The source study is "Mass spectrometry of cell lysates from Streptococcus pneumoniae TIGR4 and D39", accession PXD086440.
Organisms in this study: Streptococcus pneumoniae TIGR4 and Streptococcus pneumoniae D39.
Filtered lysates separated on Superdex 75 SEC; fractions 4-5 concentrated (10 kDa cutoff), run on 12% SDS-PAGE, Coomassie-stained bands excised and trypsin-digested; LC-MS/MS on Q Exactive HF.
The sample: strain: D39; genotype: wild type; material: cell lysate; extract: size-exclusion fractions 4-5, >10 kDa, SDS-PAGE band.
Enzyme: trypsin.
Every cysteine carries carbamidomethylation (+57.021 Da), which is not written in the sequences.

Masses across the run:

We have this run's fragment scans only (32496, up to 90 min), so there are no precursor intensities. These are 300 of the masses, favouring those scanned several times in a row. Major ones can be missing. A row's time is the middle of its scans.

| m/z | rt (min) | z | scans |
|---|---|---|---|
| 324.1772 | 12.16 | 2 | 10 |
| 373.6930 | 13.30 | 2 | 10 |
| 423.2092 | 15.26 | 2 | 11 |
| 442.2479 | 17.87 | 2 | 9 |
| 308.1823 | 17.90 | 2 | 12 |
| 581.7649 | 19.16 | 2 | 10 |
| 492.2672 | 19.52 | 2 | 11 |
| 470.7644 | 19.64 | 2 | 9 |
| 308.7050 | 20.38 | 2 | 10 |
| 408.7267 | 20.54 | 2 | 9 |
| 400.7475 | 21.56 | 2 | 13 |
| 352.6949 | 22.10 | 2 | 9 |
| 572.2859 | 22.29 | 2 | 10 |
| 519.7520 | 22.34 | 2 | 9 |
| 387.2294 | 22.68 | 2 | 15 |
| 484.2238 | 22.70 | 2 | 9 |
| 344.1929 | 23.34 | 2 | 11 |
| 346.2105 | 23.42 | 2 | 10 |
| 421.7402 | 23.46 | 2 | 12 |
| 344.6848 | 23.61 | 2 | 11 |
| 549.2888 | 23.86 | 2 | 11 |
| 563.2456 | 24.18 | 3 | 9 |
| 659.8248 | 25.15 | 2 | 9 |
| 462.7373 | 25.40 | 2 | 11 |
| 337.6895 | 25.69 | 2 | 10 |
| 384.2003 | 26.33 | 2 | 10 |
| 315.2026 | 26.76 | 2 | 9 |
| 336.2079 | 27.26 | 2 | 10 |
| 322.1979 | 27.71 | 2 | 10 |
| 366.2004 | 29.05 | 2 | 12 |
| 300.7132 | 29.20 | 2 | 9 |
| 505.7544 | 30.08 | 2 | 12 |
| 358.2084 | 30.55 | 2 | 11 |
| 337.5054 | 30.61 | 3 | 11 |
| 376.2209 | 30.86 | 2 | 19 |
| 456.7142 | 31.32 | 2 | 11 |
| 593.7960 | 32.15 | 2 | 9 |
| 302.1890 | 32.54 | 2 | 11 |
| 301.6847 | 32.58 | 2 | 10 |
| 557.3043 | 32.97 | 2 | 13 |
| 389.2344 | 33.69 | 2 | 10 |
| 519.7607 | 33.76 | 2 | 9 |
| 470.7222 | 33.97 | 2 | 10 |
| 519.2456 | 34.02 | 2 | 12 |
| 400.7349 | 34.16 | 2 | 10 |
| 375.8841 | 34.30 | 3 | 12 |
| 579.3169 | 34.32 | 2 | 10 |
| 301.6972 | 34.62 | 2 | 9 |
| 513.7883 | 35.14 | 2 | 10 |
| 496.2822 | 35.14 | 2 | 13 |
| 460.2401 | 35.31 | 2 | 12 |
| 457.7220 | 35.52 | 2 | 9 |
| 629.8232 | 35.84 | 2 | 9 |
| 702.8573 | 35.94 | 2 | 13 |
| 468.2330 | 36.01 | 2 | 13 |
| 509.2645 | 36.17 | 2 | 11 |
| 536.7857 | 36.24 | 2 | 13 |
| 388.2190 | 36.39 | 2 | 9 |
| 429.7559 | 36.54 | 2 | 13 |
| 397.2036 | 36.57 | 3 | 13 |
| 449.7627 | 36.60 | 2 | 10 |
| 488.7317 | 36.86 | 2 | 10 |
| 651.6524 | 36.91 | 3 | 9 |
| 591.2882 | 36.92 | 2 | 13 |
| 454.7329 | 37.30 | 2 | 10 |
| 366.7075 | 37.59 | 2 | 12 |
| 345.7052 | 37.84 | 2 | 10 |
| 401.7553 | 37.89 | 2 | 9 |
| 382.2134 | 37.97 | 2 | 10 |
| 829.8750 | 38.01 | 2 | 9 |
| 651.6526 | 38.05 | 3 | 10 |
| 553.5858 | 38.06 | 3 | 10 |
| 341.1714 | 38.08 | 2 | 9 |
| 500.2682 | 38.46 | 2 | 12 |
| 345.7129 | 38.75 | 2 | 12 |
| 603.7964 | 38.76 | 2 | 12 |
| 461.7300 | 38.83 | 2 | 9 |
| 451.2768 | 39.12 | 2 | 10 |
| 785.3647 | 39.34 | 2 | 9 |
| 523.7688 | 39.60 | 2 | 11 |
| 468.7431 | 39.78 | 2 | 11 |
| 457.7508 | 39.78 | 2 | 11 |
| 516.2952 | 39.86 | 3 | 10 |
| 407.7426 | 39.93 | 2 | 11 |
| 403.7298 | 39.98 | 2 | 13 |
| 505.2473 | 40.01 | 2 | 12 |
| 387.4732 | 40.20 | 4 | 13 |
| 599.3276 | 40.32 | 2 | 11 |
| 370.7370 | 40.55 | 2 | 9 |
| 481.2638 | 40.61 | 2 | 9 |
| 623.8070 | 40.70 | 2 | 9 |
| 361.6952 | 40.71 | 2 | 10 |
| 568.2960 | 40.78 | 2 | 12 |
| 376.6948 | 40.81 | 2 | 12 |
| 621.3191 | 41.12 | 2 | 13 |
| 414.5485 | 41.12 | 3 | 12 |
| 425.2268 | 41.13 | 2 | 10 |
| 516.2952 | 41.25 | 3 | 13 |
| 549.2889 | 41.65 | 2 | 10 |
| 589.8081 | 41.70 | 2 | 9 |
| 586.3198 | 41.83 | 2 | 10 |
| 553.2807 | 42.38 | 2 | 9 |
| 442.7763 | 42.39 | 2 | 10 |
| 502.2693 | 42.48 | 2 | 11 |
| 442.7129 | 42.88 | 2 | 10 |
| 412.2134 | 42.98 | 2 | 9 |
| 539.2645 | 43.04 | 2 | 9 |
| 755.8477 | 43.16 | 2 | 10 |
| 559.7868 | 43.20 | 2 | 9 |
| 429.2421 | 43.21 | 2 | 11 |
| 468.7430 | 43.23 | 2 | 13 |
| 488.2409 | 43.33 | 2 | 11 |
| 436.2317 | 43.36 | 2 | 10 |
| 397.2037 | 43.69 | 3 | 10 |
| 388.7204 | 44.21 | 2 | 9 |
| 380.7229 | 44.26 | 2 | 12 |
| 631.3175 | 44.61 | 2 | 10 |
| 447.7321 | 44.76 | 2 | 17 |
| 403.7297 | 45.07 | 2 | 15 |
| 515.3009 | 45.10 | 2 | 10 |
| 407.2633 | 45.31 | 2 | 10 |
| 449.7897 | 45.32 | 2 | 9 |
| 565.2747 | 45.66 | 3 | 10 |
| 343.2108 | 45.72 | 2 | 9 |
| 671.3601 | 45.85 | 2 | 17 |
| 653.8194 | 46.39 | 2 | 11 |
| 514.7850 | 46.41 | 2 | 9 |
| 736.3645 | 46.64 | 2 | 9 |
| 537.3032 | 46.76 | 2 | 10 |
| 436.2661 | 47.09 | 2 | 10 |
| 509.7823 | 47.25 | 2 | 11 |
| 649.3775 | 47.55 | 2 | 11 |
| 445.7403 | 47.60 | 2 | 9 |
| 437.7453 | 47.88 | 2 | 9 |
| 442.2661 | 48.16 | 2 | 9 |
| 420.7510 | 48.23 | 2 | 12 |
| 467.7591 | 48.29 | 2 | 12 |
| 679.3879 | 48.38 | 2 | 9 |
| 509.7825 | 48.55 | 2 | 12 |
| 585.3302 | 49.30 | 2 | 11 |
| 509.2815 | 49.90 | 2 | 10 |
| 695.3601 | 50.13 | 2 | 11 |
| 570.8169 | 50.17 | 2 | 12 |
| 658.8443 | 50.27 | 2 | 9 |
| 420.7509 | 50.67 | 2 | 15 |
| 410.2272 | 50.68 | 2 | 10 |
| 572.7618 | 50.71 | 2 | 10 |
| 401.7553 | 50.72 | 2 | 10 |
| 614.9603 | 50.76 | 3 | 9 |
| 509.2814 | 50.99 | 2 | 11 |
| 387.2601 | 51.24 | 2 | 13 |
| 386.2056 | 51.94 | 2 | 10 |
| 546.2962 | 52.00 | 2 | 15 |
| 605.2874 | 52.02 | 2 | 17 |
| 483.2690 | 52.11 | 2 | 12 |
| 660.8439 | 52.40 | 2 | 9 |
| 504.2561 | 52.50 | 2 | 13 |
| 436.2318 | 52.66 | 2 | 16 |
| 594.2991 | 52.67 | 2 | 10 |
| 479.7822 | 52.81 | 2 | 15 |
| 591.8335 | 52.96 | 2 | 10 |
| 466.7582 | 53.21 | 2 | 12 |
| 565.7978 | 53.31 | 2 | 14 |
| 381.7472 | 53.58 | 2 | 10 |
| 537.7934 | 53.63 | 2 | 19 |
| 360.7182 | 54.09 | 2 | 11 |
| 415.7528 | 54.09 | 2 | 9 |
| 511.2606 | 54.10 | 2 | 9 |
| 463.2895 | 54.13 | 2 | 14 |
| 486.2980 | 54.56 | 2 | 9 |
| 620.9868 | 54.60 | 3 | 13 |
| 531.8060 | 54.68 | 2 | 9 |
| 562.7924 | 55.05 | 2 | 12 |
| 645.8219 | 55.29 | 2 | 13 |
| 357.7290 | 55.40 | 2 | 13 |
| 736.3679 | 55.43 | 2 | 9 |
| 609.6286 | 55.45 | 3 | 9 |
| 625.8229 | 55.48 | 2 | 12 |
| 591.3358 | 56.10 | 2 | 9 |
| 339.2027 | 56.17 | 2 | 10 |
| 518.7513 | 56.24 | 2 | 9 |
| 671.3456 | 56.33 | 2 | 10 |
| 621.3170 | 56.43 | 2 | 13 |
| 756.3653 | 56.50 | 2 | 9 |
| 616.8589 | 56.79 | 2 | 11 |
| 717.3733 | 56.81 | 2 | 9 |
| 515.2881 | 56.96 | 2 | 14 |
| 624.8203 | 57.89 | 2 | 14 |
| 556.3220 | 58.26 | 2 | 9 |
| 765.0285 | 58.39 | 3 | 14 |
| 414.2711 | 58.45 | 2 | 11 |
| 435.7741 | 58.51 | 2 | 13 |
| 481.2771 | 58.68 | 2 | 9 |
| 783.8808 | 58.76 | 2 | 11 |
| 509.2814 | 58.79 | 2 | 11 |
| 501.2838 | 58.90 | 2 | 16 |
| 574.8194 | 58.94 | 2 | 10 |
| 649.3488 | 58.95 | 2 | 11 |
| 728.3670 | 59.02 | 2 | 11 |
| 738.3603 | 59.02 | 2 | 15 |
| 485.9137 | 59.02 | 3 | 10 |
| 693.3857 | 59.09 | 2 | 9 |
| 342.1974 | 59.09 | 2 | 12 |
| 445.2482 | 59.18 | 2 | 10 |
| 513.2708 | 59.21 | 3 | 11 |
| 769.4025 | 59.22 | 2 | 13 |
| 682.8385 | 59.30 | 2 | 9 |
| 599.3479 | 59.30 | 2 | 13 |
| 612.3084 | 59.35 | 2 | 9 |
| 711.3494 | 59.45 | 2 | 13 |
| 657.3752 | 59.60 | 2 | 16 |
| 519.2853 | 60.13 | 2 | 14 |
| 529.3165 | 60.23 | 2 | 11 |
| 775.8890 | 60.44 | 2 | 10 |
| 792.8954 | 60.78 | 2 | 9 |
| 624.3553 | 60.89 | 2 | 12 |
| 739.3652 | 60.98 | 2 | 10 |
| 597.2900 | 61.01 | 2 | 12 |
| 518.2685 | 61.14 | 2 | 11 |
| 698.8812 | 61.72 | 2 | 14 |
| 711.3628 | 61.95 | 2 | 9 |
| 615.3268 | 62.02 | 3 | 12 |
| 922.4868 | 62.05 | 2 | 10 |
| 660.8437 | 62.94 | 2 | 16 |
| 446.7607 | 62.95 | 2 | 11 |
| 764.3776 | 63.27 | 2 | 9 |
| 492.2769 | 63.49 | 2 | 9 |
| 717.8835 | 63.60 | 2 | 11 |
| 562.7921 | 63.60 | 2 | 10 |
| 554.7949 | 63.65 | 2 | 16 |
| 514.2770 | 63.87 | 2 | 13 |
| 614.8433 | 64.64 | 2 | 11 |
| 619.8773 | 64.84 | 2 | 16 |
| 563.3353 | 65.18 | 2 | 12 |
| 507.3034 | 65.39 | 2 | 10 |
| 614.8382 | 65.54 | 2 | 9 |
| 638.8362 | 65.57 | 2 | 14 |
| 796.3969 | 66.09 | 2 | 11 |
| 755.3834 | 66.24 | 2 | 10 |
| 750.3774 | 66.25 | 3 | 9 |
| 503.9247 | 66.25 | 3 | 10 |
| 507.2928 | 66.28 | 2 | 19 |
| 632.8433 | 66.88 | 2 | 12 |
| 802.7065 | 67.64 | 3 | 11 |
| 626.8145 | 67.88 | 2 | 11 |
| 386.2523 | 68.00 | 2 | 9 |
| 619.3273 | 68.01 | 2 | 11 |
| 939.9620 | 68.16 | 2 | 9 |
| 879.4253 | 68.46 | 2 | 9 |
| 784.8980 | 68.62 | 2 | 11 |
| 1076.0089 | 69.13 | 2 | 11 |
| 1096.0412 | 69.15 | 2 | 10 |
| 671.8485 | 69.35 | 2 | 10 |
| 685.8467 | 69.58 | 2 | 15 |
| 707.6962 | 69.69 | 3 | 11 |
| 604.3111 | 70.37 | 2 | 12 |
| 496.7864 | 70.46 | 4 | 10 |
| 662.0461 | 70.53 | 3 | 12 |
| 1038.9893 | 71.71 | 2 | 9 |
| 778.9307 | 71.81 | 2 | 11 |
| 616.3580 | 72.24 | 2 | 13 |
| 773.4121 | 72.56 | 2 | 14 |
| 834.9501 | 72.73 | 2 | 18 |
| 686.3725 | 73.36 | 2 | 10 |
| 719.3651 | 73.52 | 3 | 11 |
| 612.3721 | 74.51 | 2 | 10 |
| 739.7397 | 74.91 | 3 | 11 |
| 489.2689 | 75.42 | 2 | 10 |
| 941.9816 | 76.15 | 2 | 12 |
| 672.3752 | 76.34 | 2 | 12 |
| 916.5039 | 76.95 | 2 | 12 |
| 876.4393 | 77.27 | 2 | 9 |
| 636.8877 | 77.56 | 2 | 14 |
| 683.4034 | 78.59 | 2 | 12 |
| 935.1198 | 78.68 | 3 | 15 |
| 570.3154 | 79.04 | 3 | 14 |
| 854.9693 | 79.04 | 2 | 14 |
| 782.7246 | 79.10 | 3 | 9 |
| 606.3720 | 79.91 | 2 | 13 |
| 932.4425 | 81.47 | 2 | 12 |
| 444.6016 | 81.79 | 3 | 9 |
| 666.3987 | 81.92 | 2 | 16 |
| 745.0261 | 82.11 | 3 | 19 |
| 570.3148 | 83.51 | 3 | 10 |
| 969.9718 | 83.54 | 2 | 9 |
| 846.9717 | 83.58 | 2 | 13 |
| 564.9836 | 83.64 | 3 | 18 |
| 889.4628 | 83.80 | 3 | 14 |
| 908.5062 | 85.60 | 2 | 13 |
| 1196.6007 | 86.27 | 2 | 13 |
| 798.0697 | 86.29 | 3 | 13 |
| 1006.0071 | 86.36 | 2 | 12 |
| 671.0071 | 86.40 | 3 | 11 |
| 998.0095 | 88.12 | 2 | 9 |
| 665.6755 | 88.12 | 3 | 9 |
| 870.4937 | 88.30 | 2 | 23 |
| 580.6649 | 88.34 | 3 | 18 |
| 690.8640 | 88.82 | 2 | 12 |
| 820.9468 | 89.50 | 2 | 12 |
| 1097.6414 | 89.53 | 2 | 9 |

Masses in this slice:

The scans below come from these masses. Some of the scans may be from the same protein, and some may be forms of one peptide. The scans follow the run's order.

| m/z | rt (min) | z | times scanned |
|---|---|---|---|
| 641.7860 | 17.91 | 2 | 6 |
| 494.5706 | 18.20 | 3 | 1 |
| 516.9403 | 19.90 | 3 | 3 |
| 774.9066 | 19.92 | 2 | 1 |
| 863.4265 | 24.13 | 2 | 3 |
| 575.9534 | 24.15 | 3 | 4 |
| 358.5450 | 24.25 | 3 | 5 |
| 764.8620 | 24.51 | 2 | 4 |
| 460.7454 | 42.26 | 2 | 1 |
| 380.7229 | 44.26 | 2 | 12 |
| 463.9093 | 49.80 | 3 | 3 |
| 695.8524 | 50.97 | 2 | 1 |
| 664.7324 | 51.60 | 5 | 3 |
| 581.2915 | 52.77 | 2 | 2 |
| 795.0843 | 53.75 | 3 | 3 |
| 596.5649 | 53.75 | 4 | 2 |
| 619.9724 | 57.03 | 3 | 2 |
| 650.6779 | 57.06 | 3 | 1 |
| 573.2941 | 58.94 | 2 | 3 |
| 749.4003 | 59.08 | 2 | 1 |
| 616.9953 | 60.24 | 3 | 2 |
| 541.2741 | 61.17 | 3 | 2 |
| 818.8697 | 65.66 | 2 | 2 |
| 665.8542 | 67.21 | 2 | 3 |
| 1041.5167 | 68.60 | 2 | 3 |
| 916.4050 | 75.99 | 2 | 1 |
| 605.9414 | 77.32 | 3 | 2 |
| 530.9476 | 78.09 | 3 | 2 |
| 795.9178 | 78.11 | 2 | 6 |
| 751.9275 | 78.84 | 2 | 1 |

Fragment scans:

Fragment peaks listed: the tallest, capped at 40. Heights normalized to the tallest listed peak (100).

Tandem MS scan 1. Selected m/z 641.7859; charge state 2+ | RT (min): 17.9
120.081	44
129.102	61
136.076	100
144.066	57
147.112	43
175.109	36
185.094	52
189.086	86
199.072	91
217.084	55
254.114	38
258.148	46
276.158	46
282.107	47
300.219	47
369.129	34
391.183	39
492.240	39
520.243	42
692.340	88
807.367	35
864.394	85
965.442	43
Candidates, best first: {"DTTTGDSLTDEK": "99%"}
From: Elongation factor G (fusA, Q04MH7)
Identified fragments:
b2-H2O	199.072
y6	692.340
a2	189.086
y8	864.394
y1-H2O	129.102
b2	217.084
y2-H2O	258.148
y2	276.158
y1	147.112
y9	965.442
y3	391.183
y7	807.367

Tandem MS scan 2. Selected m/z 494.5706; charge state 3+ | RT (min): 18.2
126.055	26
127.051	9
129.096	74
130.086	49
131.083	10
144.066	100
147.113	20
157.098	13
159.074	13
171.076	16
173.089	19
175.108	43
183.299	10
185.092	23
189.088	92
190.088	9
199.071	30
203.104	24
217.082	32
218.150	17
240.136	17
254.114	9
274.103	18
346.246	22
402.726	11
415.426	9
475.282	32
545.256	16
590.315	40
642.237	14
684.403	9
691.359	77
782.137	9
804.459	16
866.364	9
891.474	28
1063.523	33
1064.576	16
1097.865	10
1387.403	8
Relative to scan 1, this peptide measures about 199.13 Da heavier. Shared peaks include that scan's b2 and y1. Shifted by that mass: scan 1's y2 to 475.282 (y4 here), y3 to 590.315 (y5 here), y6 to 891.474 (y8 here), y8 to 1063.523 (y10 here).
Candidates, best first: {"DTTTGDSLTDEKAK": "99%"}
From: Elongation factor G (fusA, Q04MH7)
Identified fragments:
a2	189.088
y6	691.359
y1-NH3	130.086
int TT-CO	175.108
y5	590.315
y10	1063.523
y4	475.282
b2	217.082
b2-H2O	199.071
y8	891.474
int TT	203.104
int TT-H2O	185.092
y3	346.246
y1	147.113
int TGD	274.103
y2	218.150
y7	804.459
int TG	159.074
y7++	402.726
int TG-CO	131.083

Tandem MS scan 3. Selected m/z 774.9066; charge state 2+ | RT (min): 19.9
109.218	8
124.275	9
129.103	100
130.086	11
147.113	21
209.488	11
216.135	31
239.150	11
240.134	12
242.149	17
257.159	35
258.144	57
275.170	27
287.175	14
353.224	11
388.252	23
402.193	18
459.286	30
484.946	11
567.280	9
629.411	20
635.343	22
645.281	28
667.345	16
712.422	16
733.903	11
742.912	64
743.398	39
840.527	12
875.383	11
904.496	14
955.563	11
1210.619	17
Candidates, best first: {"SKADQDKM[Oxidation]GIALQK": "99%"}
From: Elongation factor G (fusA, Q04MH7)
Identified fragments:
y1-H2O	129.103
y2-NH3	258.144
y2-H2O	257.159
b2	216.135
y4	459.286
b6	645.281
y2	275.170
y3	388.252
y12-CH4SO++	635.343
y1	147.113
y6	629.411
b4	402.193
int GIA	242.149
y12++	667.345
b3	287.175
y8-CH4SO	840.527
y1-NH3	130.086

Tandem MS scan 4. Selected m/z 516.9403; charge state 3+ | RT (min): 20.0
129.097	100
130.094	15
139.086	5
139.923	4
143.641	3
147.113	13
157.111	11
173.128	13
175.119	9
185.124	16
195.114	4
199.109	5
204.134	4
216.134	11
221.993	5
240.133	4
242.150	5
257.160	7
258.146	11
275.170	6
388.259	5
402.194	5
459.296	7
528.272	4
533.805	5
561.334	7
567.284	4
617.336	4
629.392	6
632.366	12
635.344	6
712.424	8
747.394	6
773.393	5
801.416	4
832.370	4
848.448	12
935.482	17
The same neutral mass as scan 3, in a different charge state and at about the same time. The peaks in common include that scan's b2, b4, y1, y2, y3 and y4.
Candidates, best first: {"SKADQDKM[Oxidation]GIALQK": "99%"}
From: Elongation factor G (fusA, Q04MH7)
Identified fragments:
y1	147.113
y2-NH3	258.146
b2	216.134
y4	459.296
y2-H2O	257.160
y6	629.392
y2	275.170
y3	388.259
b4	402.194
b2-NH3	199.109
b7	773.393

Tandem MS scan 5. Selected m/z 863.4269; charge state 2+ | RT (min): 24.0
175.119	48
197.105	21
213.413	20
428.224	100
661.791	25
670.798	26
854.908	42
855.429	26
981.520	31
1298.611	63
Candidates, best first: {"GRVDGMEAHGNSQIVR": "60%"}
From: Elongation factor G (fusA, Q04MH7), if the peptide is right
Identified fragments:
b4	428.224
y12	1298.611
y1	175.119
parent-NH3++	854.908
y9	981.520
b13-NH3++	661.791
b2-NH3	197.105

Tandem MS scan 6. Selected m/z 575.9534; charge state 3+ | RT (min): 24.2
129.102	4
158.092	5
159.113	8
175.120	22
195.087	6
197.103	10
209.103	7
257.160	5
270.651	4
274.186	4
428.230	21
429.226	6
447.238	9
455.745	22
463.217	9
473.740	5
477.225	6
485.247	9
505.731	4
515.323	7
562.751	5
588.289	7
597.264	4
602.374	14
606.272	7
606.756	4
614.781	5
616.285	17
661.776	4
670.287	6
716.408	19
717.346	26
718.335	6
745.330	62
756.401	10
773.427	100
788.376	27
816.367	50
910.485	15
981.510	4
Candidates, best first: {"GRVDGMEAHGNSQIVR": "99%"}
From: Elongation factor G (fusA, Q04MH7)
Identified fragments:
y7	773.427
b7	745.330
b8	816.367
a8	788.376
y8++	455.745
y1	175.120
b4	428.230
y6	716.408
b6	616.285
y8	910.485
y7-NH3	756.401
b2-NH3	197.103
b5	485.247
y8-NH3++	447.238
y4	515.323
b12++	606.272
int AH	209.103
a6	588.289
b9++	477.225
b14-NH3++	718.335
int HG	195.087
b13++	670.287
y2-NH3	257.160
b11++	562.751
y1-NH3	158.092
y2	274.186
y9	981.510
b12-H2O++	597.264
b13-NH3++	661.776
b10++	505.731

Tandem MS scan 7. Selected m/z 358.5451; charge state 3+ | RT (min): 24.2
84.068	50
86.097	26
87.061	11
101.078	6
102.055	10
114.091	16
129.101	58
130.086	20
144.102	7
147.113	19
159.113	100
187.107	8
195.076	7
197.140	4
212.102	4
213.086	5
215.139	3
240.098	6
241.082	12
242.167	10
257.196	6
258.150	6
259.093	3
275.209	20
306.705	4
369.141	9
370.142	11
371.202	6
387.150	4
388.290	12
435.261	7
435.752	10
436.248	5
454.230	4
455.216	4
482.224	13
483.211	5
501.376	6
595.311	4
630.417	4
Candidates, best first: {"SVQEEIIKK": "99%"}
From: Elongation factor G (fusA, Q04MH7)
Identified fragments:
a2	159.113
y1-H2O	129.101
immonium L/I	86.097
y1-NH3	130.086
y2	275.209
y1	147.113
y3	388.290
int EE-H2O	241.082
immonium E	102.055
y7-NH3++	435.752
int QEE-H2O	369.141
b2	187.107
y7-H2O++	435.261
y4	501.376
y2-H2O	257.196
y5	630.417
int QEE	387.150
y5-H2O++	306.705
int EE	259.093

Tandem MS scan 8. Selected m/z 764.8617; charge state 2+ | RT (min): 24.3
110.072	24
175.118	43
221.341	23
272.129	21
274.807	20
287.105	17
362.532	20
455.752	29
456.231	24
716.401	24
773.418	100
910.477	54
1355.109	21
Compared with scan 6, the neutral mass is about 197.13 Da lighter. The peaks in common include that scan's y1, y6, y7, y8 and y8++.
Candidates, best first: {"VDGM[Oxidation]EAHGNSQIVR": "90%"}
From: Elongation factor G (fusA, Q04MH7)
Identified fragments:
y7	773.418
y8	910.477
y1	175.118
y8++	455.752
immonium H	110.072
y6	716.401
b3	272.129

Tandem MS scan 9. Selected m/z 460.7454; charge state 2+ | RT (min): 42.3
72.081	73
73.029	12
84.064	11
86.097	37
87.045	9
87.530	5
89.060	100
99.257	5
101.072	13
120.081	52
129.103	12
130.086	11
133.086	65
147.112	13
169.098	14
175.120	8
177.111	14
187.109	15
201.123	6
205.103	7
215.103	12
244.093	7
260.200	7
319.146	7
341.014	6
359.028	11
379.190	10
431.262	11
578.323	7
Candidates, best first: {"VDQFGNLK": "99%"}
From: Immunoglobulin A1 protease (iga, Q59947)
Identified fragments:
immonium V	72.081
immonium F	120.081
immonium L/I	86.097
a2	187.109
y1	147.112
immonium Q	101.072
b2	215.103
y1-H2O	129.103
y1-NH3	130.086
y4	431.262
int DQ	244.093
y5	578.323
y2	260.200

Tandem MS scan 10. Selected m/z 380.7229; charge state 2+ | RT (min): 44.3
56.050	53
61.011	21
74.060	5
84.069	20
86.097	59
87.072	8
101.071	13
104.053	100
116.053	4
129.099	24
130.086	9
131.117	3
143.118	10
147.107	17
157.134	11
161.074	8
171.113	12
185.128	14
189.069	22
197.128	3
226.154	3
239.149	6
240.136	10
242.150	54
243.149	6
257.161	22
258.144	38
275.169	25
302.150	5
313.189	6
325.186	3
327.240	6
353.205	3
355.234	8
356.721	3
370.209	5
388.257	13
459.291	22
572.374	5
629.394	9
Against scan 3, this peptide measures about 788.37 Da lighter. Recurring here: scan 3's y2, y3 and y4.
Candidates, best first: {"MGIALQK": "99%"}
From: Elongation factor G (fusA, Q04MH7)
Identified fragments:
immonium M	104.053
immonium L/I	86.097
int LQ	242.150
y2-NH3	258.144
y2	275.169
y2-H2O	257.161
y4	459.291
b2	189.069
int IA	185.128
y3	388.257
immonium Q	101.071
int GI	171.113
int IA-CO	157.134
int GI-CO	143.118
y6	629.394
y1-NH3	130.086
a2	161.074
int GIAL	355.234
y5	572.374
b3	302.150

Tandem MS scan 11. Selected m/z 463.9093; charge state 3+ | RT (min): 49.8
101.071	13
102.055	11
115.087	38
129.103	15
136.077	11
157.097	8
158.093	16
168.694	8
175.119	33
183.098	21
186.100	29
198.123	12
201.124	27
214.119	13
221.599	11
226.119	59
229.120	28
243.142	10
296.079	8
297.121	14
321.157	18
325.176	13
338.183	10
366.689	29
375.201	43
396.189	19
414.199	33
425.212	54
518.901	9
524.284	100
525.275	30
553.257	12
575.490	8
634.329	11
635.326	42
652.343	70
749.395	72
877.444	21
Candidates, best first: {"VEANVGAPQVSYR": "99%"}
From: Elongation factor G (fusA, Q04MH7)
Identified fragments:
y4	524.284
y6	749.395
y5	652.343
int PQ	226.119
y3	425.212
y6++	375.201
b4	414.199
y1	175.119
y6-NH3++	366.689
b2	229.120
a2	201.124
b4-H2O	396.189
y2-NH3	321.157
y1-NH3	158.093
int VG-CO	129.103
immonium Q	101.071
int NV	214.119
int PQ-CO	198.123
b6-NH3	553.257
immonium Y	136.077
immonium E	102.055
y5-H2O	634.329
y2	338.183
int VG	157.097

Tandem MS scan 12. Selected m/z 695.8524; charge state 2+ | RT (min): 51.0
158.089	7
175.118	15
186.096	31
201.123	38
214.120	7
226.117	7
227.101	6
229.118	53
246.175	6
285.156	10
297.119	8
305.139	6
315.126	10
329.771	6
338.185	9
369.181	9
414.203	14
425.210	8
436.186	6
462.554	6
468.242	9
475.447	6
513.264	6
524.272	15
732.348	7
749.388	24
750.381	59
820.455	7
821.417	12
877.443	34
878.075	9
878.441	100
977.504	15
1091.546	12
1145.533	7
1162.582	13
Compared with scan 11, this peptide measures about 0.98 Da heavier. Shared peaks include that scan's b2, b4, y1, y2 and y3. Shifted by that mass: that scan's y6 to 750.381.
Candidates, best first: {"VEANVGAPQ[Deamidated]VSYR": "95%"}
From: Elongation factor G (fusA, Q04MH7)
Identified fragments:
y8	878.441
y6	750.381
b2	229.118
a2	201.123
y9	977.504
y1	175.118
b4	414.203
y11	1162.582
y7	821.417
y10	1091.546
int ANV	285.156
y2	338.185
y3	425.210
int GAP	226.117
int NV	214.120
b5	513.264
int PQ[Deamidated]	227.101

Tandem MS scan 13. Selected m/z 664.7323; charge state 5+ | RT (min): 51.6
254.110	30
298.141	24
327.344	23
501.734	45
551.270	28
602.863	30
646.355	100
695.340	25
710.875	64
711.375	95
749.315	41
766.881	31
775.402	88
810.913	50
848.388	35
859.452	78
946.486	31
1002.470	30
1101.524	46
Candidates, best first: {"ETPGVPSHPSQDVPSSPAEESGSRPGPGPVRPK": "60%"}
From: Endolytic murein transglycosylase (mltG, A0A0H2ZLQ1), if the peptide is right
Identified fragments:
y13++	646.355
y14++ isotope	711.375
y15++	775.402
y17++	859.452
y14++	710.875
y16++	810.913
y15-NH3++	766.881
y19++	946.486

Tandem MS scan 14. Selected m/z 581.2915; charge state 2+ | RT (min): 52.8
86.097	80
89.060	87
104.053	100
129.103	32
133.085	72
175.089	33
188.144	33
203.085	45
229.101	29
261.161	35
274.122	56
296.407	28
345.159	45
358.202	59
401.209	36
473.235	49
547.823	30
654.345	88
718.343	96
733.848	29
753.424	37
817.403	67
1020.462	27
Candidates, best first: {"AAMAVGM[Oxidation]LPER": "90%"}
From: Ribonuclease J (rnjB, A0A4L1HL03)
Identified fragments:
immonium M	104.053
y6	718.343
immonium L/I	86.097
b3	274.122
b4	345.159
y7-CH4SO	753.424
y3	401.209

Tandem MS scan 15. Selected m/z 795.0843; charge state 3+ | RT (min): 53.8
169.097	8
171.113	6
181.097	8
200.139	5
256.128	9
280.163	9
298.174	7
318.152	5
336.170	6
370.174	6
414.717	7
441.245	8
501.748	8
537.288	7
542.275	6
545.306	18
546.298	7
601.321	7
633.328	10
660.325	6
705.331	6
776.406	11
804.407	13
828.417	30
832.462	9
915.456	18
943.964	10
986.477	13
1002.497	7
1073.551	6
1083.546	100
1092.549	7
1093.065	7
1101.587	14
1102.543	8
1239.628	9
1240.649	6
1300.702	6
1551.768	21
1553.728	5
Candidates, best first: {"KAPTVPTHPSQGVPASPADEIQR": "99%"}
From: Endolytic murein transglycosylase (mltG, A0A0H2ZLQ1)
Identified fragments:
y10	1083.546
y7	828.417
y15	1551.768
y4	545.306
y8	915.456
y9	986.477
y15++	776.406
y18++	943.964
b3-NH3	280.163
int PAS	256.128
b8	832.462
y12	1239.628
int AP	169.097
b12++	601.321
y21++	1092.549
y7++	414.717
int PTV	298.174
b13	1300.702
int PSQG	370.174
y10++	542.275
y5	660.325
b2	200.139

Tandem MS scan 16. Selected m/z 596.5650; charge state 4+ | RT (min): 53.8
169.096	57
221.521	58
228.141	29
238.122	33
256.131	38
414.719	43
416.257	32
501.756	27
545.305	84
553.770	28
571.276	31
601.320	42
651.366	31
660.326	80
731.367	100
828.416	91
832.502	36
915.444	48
The same neutral mass as scan 15, in a different charge state and at about the same time. Recurring here: scan 15's b12++, y4, y5, y7, y7++ and y8.
Candidates, best first: {"KAPTVPTHPSQGVPASPADEIQR": "90%"}
From: Endolytic murein transglycosylase (mltG, A0A0H2ZLQ1)
Identified fragments:
y6	731.367
y7	828.416
y4	545.305
y5	660.326
int AP	169.096
y8	915.444
y7++	414.719
b12++	601.320
y3	416.257

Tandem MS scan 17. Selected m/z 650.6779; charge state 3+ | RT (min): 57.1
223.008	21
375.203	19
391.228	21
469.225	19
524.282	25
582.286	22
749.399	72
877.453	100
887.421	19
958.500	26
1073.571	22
Compared with scan 11, this peptide measures about 560.31 Da heavier. Recurring here: that scan's y4, y6 and y6++.
Candidates, best first: {"REFKVEANVGAPQVSYR": "60%"}
From: Elongation factor G (fusA, Q04MH7), if the peptide is right
Identified fragments:
y8	877.453
y6	749.399
y9-H2O	958.500
y4	524.282
b9	1073.571
y6++	375.203

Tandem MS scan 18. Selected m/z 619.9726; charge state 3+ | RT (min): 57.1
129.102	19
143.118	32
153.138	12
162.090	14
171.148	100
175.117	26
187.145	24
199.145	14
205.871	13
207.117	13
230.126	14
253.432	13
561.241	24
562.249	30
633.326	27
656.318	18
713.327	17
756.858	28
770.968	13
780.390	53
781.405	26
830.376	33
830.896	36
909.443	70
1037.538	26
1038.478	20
Candidates, best first: {"VVFSDGSEKEFSNVGTR": "99%"}
From: Penicillin-binding protein 1A (ponA, Q04707) (or a close relative)
Identified fragments:
a2	171.148
y8	909.443
y7	780.390
y15++	830.376
y14++	756.858
y6	633.326
y9	1037.538
y1	175.117
y13++	713.327
b2	199.145

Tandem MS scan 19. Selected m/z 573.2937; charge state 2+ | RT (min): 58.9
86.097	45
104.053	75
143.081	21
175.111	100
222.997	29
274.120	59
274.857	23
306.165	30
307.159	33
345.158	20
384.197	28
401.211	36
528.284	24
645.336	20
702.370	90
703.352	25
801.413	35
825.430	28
Compared with scan 14, this peptide measures about 16.00 Da lighter. Recurring here: that scan's b3, b4 and y3.
Candidates, best first: {"AAMAVGMLPER": "99%"}
From: Ribonuclease J (rnjB, A0A4L1HL03)
Identified fragments:
y6	702.370
immonium M	104.053
b3	274.120
immonium L/I	86.097
y3	401.211
y7	801.413
b2	143.081
y5	645.336
b4	345.158

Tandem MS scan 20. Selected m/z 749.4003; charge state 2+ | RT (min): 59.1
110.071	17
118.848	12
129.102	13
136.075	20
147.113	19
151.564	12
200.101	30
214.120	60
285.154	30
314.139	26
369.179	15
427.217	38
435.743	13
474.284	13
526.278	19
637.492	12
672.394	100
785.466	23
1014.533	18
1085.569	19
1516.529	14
Candidates, best first: {"VNAQANDIPTDLVK": "99%"}
From: Penicillin-binding protein 1A (ponA, Q04707) (or a close relative)
Identified fragments:
y6	672.394
b2	214.120
int DIPT	427.217
b3	285.154
int AQ	200.101
y7	785.466
y10	1085.569
y1	147.113
int PTDLV	526.278
y9	1014.533
y1-H2O	129.102
y4	474.284

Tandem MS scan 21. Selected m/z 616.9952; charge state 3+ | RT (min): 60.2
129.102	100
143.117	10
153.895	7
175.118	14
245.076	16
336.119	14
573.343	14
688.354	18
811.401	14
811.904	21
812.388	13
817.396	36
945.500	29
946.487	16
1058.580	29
Candidates, best first: {"VKGYDEVLKEDEAVVR": "90%"}
From: Endolytic murein transglycosylase (mltG, A0A0H2ZLQ1)
Identified fragments:
y7	817.396
y8	945.500
y9	1058.580
y14++ isotope	811.904
y6	688.354
int DE	245.076
y1	175.118
y14++	811.401
y5	573.343
int GYD	336.119

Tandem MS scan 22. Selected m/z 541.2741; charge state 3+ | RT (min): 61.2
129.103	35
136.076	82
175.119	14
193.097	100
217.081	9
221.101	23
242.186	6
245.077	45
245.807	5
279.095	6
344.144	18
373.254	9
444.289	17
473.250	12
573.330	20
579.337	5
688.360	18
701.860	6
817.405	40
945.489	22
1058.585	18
Against scan 21, this peptide measures about 227.16 Da lighter. The peaks in common include that scan's y1, y5, y6, y7, y8 and y9.
Candidates, best first: {"GYDEVLKEDEAVVR": "99%"}
From: Endolytic murein transglycosylase (mltG, A0A0H2ZLQ1)
Identified fragments:
a2	193.097
immonium Y	136.076
int DE	245.077
y7	817.405
y8	945.489
y5	573.330
y9	1058.585
y6	688.360
int DEV	344.144
y4	444.289
y1	175.119
y8++	473.250
y3	373.254
int DE-CO	217.081
int LK	242.186
int YD	279.095
y10++	579.337

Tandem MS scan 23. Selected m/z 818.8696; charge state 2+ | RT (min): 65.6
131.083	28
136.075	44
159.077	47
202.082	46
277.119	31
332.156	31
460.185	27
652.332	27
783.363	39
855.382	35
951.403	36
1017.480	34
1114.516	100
Candidates, best first: {"SASNYPAYMDNYLK": "75%", "SANSYPAYMDNYLK": "15%"}
From: Penicillin-binding protein 1A (ponA, Q04707) (or a close relative), if the peptide is right
Identified fragments (first sequence):
y9	1114.516
b2	159.077
int SN	202.082
immonium Y	136.075
y6	783.363
y8	1017.480
a2	131.083
y5	652.332

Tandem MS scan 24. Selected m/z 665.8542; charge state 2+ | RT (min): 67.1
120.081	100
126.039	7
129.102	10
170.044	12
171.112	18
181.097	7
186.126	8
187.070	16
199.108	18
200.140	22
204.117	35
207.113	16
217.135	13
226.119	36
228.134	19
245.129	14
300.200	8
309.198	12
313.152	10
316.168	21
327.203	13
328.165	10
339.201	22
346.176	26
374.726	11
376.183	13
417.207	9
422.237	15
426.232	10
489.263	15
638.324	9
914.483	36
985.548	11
Candidates, best first: {"TPFAPSQLLGDGK": "90%"}
From: Ferredoxin--NADP reductase (SPD_1393, Q04JI5)
Identified fragments:
immonium F	120.081
y9	914.483
b3	346.176
int PFA	316.168
b2	199.108
a2	171.112
y5	489.263
int PF	245.129
int PF-CO	217.135
y4	376.183
y10	985.548
b3-H2O	328.165
y1-H2O	129.102
int PSQL	426.232
int PSQ	313.152
b4	417.207
b2-H2O	181.097

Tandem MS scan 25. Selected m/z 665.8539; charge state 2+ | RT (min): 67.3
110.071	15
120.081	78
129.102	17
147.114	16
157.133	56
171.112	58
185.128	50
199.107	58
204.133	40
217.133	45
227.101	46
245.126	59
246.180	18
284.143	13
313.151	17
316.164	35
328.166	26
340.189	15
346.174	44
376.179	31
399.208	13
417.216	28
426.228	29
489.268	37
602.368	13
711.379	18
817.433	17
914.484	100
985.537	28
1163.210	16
Same precursor as scan 24 and at about the same time. Recurring here: that scan's b2, b3, b4, y4, y5, y9 and y10.
Candidates, best first: {"TPFAPSQLLGDGK": "99%"}
From: Ferredoxin--NADP reductase (SPD_1393, Q04JI5)
Identified fragments:
y9	914.484
immonium F	120.081
int PF	245.126
a2	171.112
b2	199.107
int PF-CO	217.133
b3	346.174
y2	204.133
y5	489.268
int PFA	316.164
y4	376.179
b4	417.216
y10	985.537
b3-H2O	328.166
int PSQ	313.151
y1-H2O	129.102
y8	817.433
y1	147.114
b4-H2O	399.208

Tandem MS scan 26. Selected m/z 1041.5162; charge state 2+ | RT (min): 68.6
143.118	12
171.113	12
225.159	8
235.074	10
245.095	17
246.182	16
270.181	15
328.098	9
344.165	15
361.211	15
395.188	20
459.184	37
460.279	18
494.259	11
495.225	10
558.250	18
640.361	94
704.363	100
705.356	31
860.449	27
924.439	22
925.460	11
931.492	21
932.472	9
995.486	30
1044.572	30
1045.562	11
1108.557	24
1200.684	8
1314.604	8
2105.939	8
Candidates, best first: {"GLVESM[Oxidation]ANGVLAGYPM[Oxidation]VDVK": "90%"}
From: Elongation factor G (fusA, Q04MH7)
Identified fragments:
y6	704.363
y9	995.486
y10-CH4SO	1044.572
y8-CH4SO	860.449
y10	1108.557
y8	924.439
y9-CH4SO	931.492
y4	460.279
y2	246.182
y3	361.211
int PM[Oxidation]V	344.165
b3	270.181
b2	171.113
a2	143.118

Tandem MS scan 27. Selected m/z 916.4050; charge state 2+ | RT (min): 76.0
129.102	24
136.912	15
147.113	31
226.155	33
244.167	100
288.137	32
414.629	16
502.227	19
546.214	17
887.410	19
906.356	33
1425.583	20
Candidates, best first: {"GTFMM[Oxidation]VFDHYEDVPK": "35%", "GTFM[Oxidation]MVFDHYEDVPK": "25%"}
From: Elongation factor G (fusA, Q04MH7), if the peptide is right
Identified fragments (first sequence):
y2	244.167
y2-H2O	226.155
b3-H2O	288.137
y1	147.113
y1-H2O	129.102
b12-CH4SO	1425.583
y7	887.410

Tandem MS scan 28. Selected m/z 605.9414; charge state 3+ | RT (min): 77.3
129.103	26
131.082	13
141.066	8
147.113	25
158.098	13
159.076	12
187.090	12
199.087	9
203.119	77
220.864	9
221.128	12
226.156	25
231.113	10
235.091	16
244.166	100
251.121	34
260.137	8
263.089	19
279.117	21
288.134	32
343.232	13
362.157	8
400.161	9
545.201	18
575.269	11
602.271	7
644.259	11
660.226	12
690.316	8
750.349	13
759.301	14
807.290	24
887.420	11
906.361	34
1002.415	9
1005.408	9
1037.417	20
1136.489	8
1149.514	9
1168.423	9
Candidates, best first: {"GTFMMVFDHYEDVPK": "99%"}
From: Elongation factor G (fusA, Q04MH7)
Identified fragments:
y2	244.166
b3-H2O	288.134
y1-H2O	129.103
y2-H2O	226.156
y1	147.113
int DHYE	545.201
a2	131.082
y3	343.232
b2	159.076
y7	887.420
y9++	575.269
y9	1149.514
int FDH	400.161
b2-H2O	141.066
y11++	690.316
int MMV	362.157

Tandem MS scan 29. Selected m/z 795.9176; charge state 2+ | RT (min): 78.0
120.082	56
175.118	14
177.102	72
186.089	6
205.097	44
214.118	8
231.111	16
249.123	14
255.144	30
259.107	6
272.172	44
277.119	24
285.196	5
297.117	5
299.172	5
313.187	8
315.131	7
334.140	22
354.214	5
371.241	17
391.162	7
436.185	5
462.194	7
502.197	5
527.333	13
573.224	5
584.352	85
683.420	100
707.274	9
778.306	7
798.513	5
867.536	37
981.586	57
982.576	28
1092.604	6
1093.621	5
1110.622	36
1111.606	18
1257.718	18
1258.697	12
Candidates, best first: {"GFEFENAIVGGVVPR": "99%"}
From: Elongation factor G (fusA, Q04MH7)
Identified fragments:
y7	683.420
y6	584.352
a2	177.102
y10	981.586
immonium F	120.082
b2	205.097
y2	272.172
y9	867.536
y11	1110.622
y2-NH3	255.144
int FE	277.119
b3	334.140
y12	1257.718
y3	371.241
int FE-CO	249.123
y1	175.118
y5	527.333
b6-NH3	707.274
int VGGV	313.187
int VGG	214.118
b7-NH3	778.306
int ENA	315.131
int FEN	391.162
int NA	186.089
int FE-H2O	259.107
y11-H2O	1092.604
int ENA-H2O	297.117
y11-NH3	1093.621
y3-NH3	354.214
int NAI	299.172

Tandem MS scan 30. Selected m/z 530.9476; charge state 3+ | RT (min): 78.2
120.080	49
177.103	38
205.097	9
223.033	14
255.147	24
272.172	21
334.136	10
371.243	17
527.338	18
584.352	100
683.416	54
The same neutral mass as scan 29, in a different charge state and at about the same time. Recurring here: scan 29's b2, b3, y2, y3, y5, y6 and y7.
Candidates, best first: {"GFEFENAIVGGVVPR": "99%"}
From: Elongation factor G (fusA, Q04MH7)
Identified fragments:
y6	584.352
y7	683.416
immonium F	120.080
a2	177.103
y2-NH3	255.147
y2	272.172
y5	527.338
y3	371.243
b3	334.136
b2	205.097

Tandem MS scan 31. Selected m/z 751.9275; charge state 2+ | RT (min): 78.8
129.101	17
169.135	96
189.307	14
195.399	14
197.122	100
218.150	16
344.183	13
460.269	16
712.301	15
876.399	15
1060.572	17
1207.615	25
Candidates, best first: {"VPVFGSELTIELAK": "60%"}
From: Ribonuclease J (rnjB, A0A4L1HL03), if the peptide is right
Identified fragments:
a2	169.135
y1-H2O	129.101
y10	1060.572
y2	218.150
y4	460.269
int ELT	344.183

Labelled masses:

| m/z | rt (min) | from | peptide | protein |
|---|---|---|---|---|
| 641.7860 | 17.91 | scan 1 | DTTTGDSLTDEK | fusA |
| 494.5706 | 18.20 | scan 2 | DTTTGDSLTDEKAK | fusA |
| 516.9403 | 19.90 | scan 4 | SKADQDKM[Oxidation]GIALQK | fusA |
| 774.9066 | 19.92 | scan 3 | SKADQDKM[Oxidation]GIALQK | fusA |
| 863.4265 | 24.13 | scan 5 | GRVDGMEAHGNSQIVR (uncertain) | fusA, if the peptide is right |
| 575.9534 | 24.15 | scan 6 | GRVDGMEAHGNSQIVR | fusA |
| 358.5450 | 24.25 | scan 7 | SVQEEIIKK | fusA |
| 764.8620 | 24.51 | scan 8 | VDGM[Oxidation]EAHGNSQIVR | fusA |
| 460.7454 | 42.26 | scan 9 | VDQFGNLK | iga |
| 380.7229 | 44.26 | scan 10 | MGIALQK | fusA |
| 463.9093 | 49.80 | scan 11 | VEANVGAPQVSYR | fusA |
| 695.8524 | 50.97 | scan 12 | VEANVGAPQ[Deamidated]VSYR | fusA |
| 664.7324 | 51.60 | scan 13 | ETPGVPSHPSQDVPSSPAEESGSRPGPGPVRPK (uncertain) | mltG, if the peptide is right |
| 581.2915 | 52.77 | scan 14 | AAMAVGM[Oxidation]LPER | rnjB |
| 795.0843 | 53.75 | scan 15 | KAPTVPTHPSQGVPASPADEIQR | mltG |
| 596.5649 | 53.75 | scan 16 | KAPTVPTHPSQGVPASPADEIQR | mltG |
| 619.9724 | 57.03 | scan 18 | VVFSDGSEKEFSNVGTR | ponA (or a close relative) |
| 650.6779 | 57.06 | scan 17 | REFKVEANVGAPQVSYR (uncertain) | fusA, if the peptide is right |
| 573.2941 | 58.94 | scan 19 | AAMAVGMLPER | rnjB |
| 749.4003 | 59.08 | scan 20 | VNAQANDIPTDLVK | ponA (or a close relative) |
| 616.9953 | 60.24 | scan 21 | VKGYDEVLKEDEAVVR | mltG |
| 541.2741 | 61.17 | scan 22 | GYDEVLKEDEAVVR | mltG |
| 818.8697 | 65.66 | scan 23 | SASNYPAYMDNYLK (uncertain) | ponA (or a close relative), if the peptide is right |
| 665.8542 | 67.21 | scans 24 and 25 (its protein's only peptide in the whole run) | TPFAPSQLLGDGK | SPD_1393 (rests on one peptide) |
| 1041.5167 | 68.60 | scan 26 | GLVESM[Oxidation]ANGVLAGYPM[Oxidation]VDVK | fusA |
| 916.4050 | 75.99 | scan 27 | GTFMM[Oxidation]VFDHYEDVPK (only a guess) | fusA, if the peptide is right |
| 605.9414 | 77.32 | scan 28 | GTFMMVFDHYEDVPK | fusA |
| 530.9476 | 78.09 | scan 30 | GFEFENAIVGGVVPR | fusA |
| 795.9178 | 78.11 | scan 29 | GFEFENAIVGGVVPR | fusA |
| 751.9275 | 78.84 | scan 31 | VPVFGSELTIELAK (uncertain) | rnjB, if the peptide is right |

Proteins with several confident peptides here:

- Scans 1, 2, 3, 4, 6, 7, 8, 10, 11, 12, 26, 28, 29 and 30: 11 peptides of Elongation factor G (fusA, Q04MH7). These scans cover residues 381-394, 415-428, 470-482, 520-534, 543-562, 627-642 and 665-688 of its 693 residues. Scans 5, 17 and 27 may belong here too.
- Scans 15, 16, 21 and 22: 3 peptides of Endolytic murein transglycosylase (mltG, A0A0H2ZLQ1). These scans cover residues 24-39 and 64-86 of its 551 residues. Scan 13 may belong here too.
- Scans 18 and 20: 2 peptides of Penicillin-binding protein 1A (ponA, Q04707). These scans cover residues 72-85 and 505-521 of its 719 residues. Each could also come from a close relative. Scan 23 may belong here too.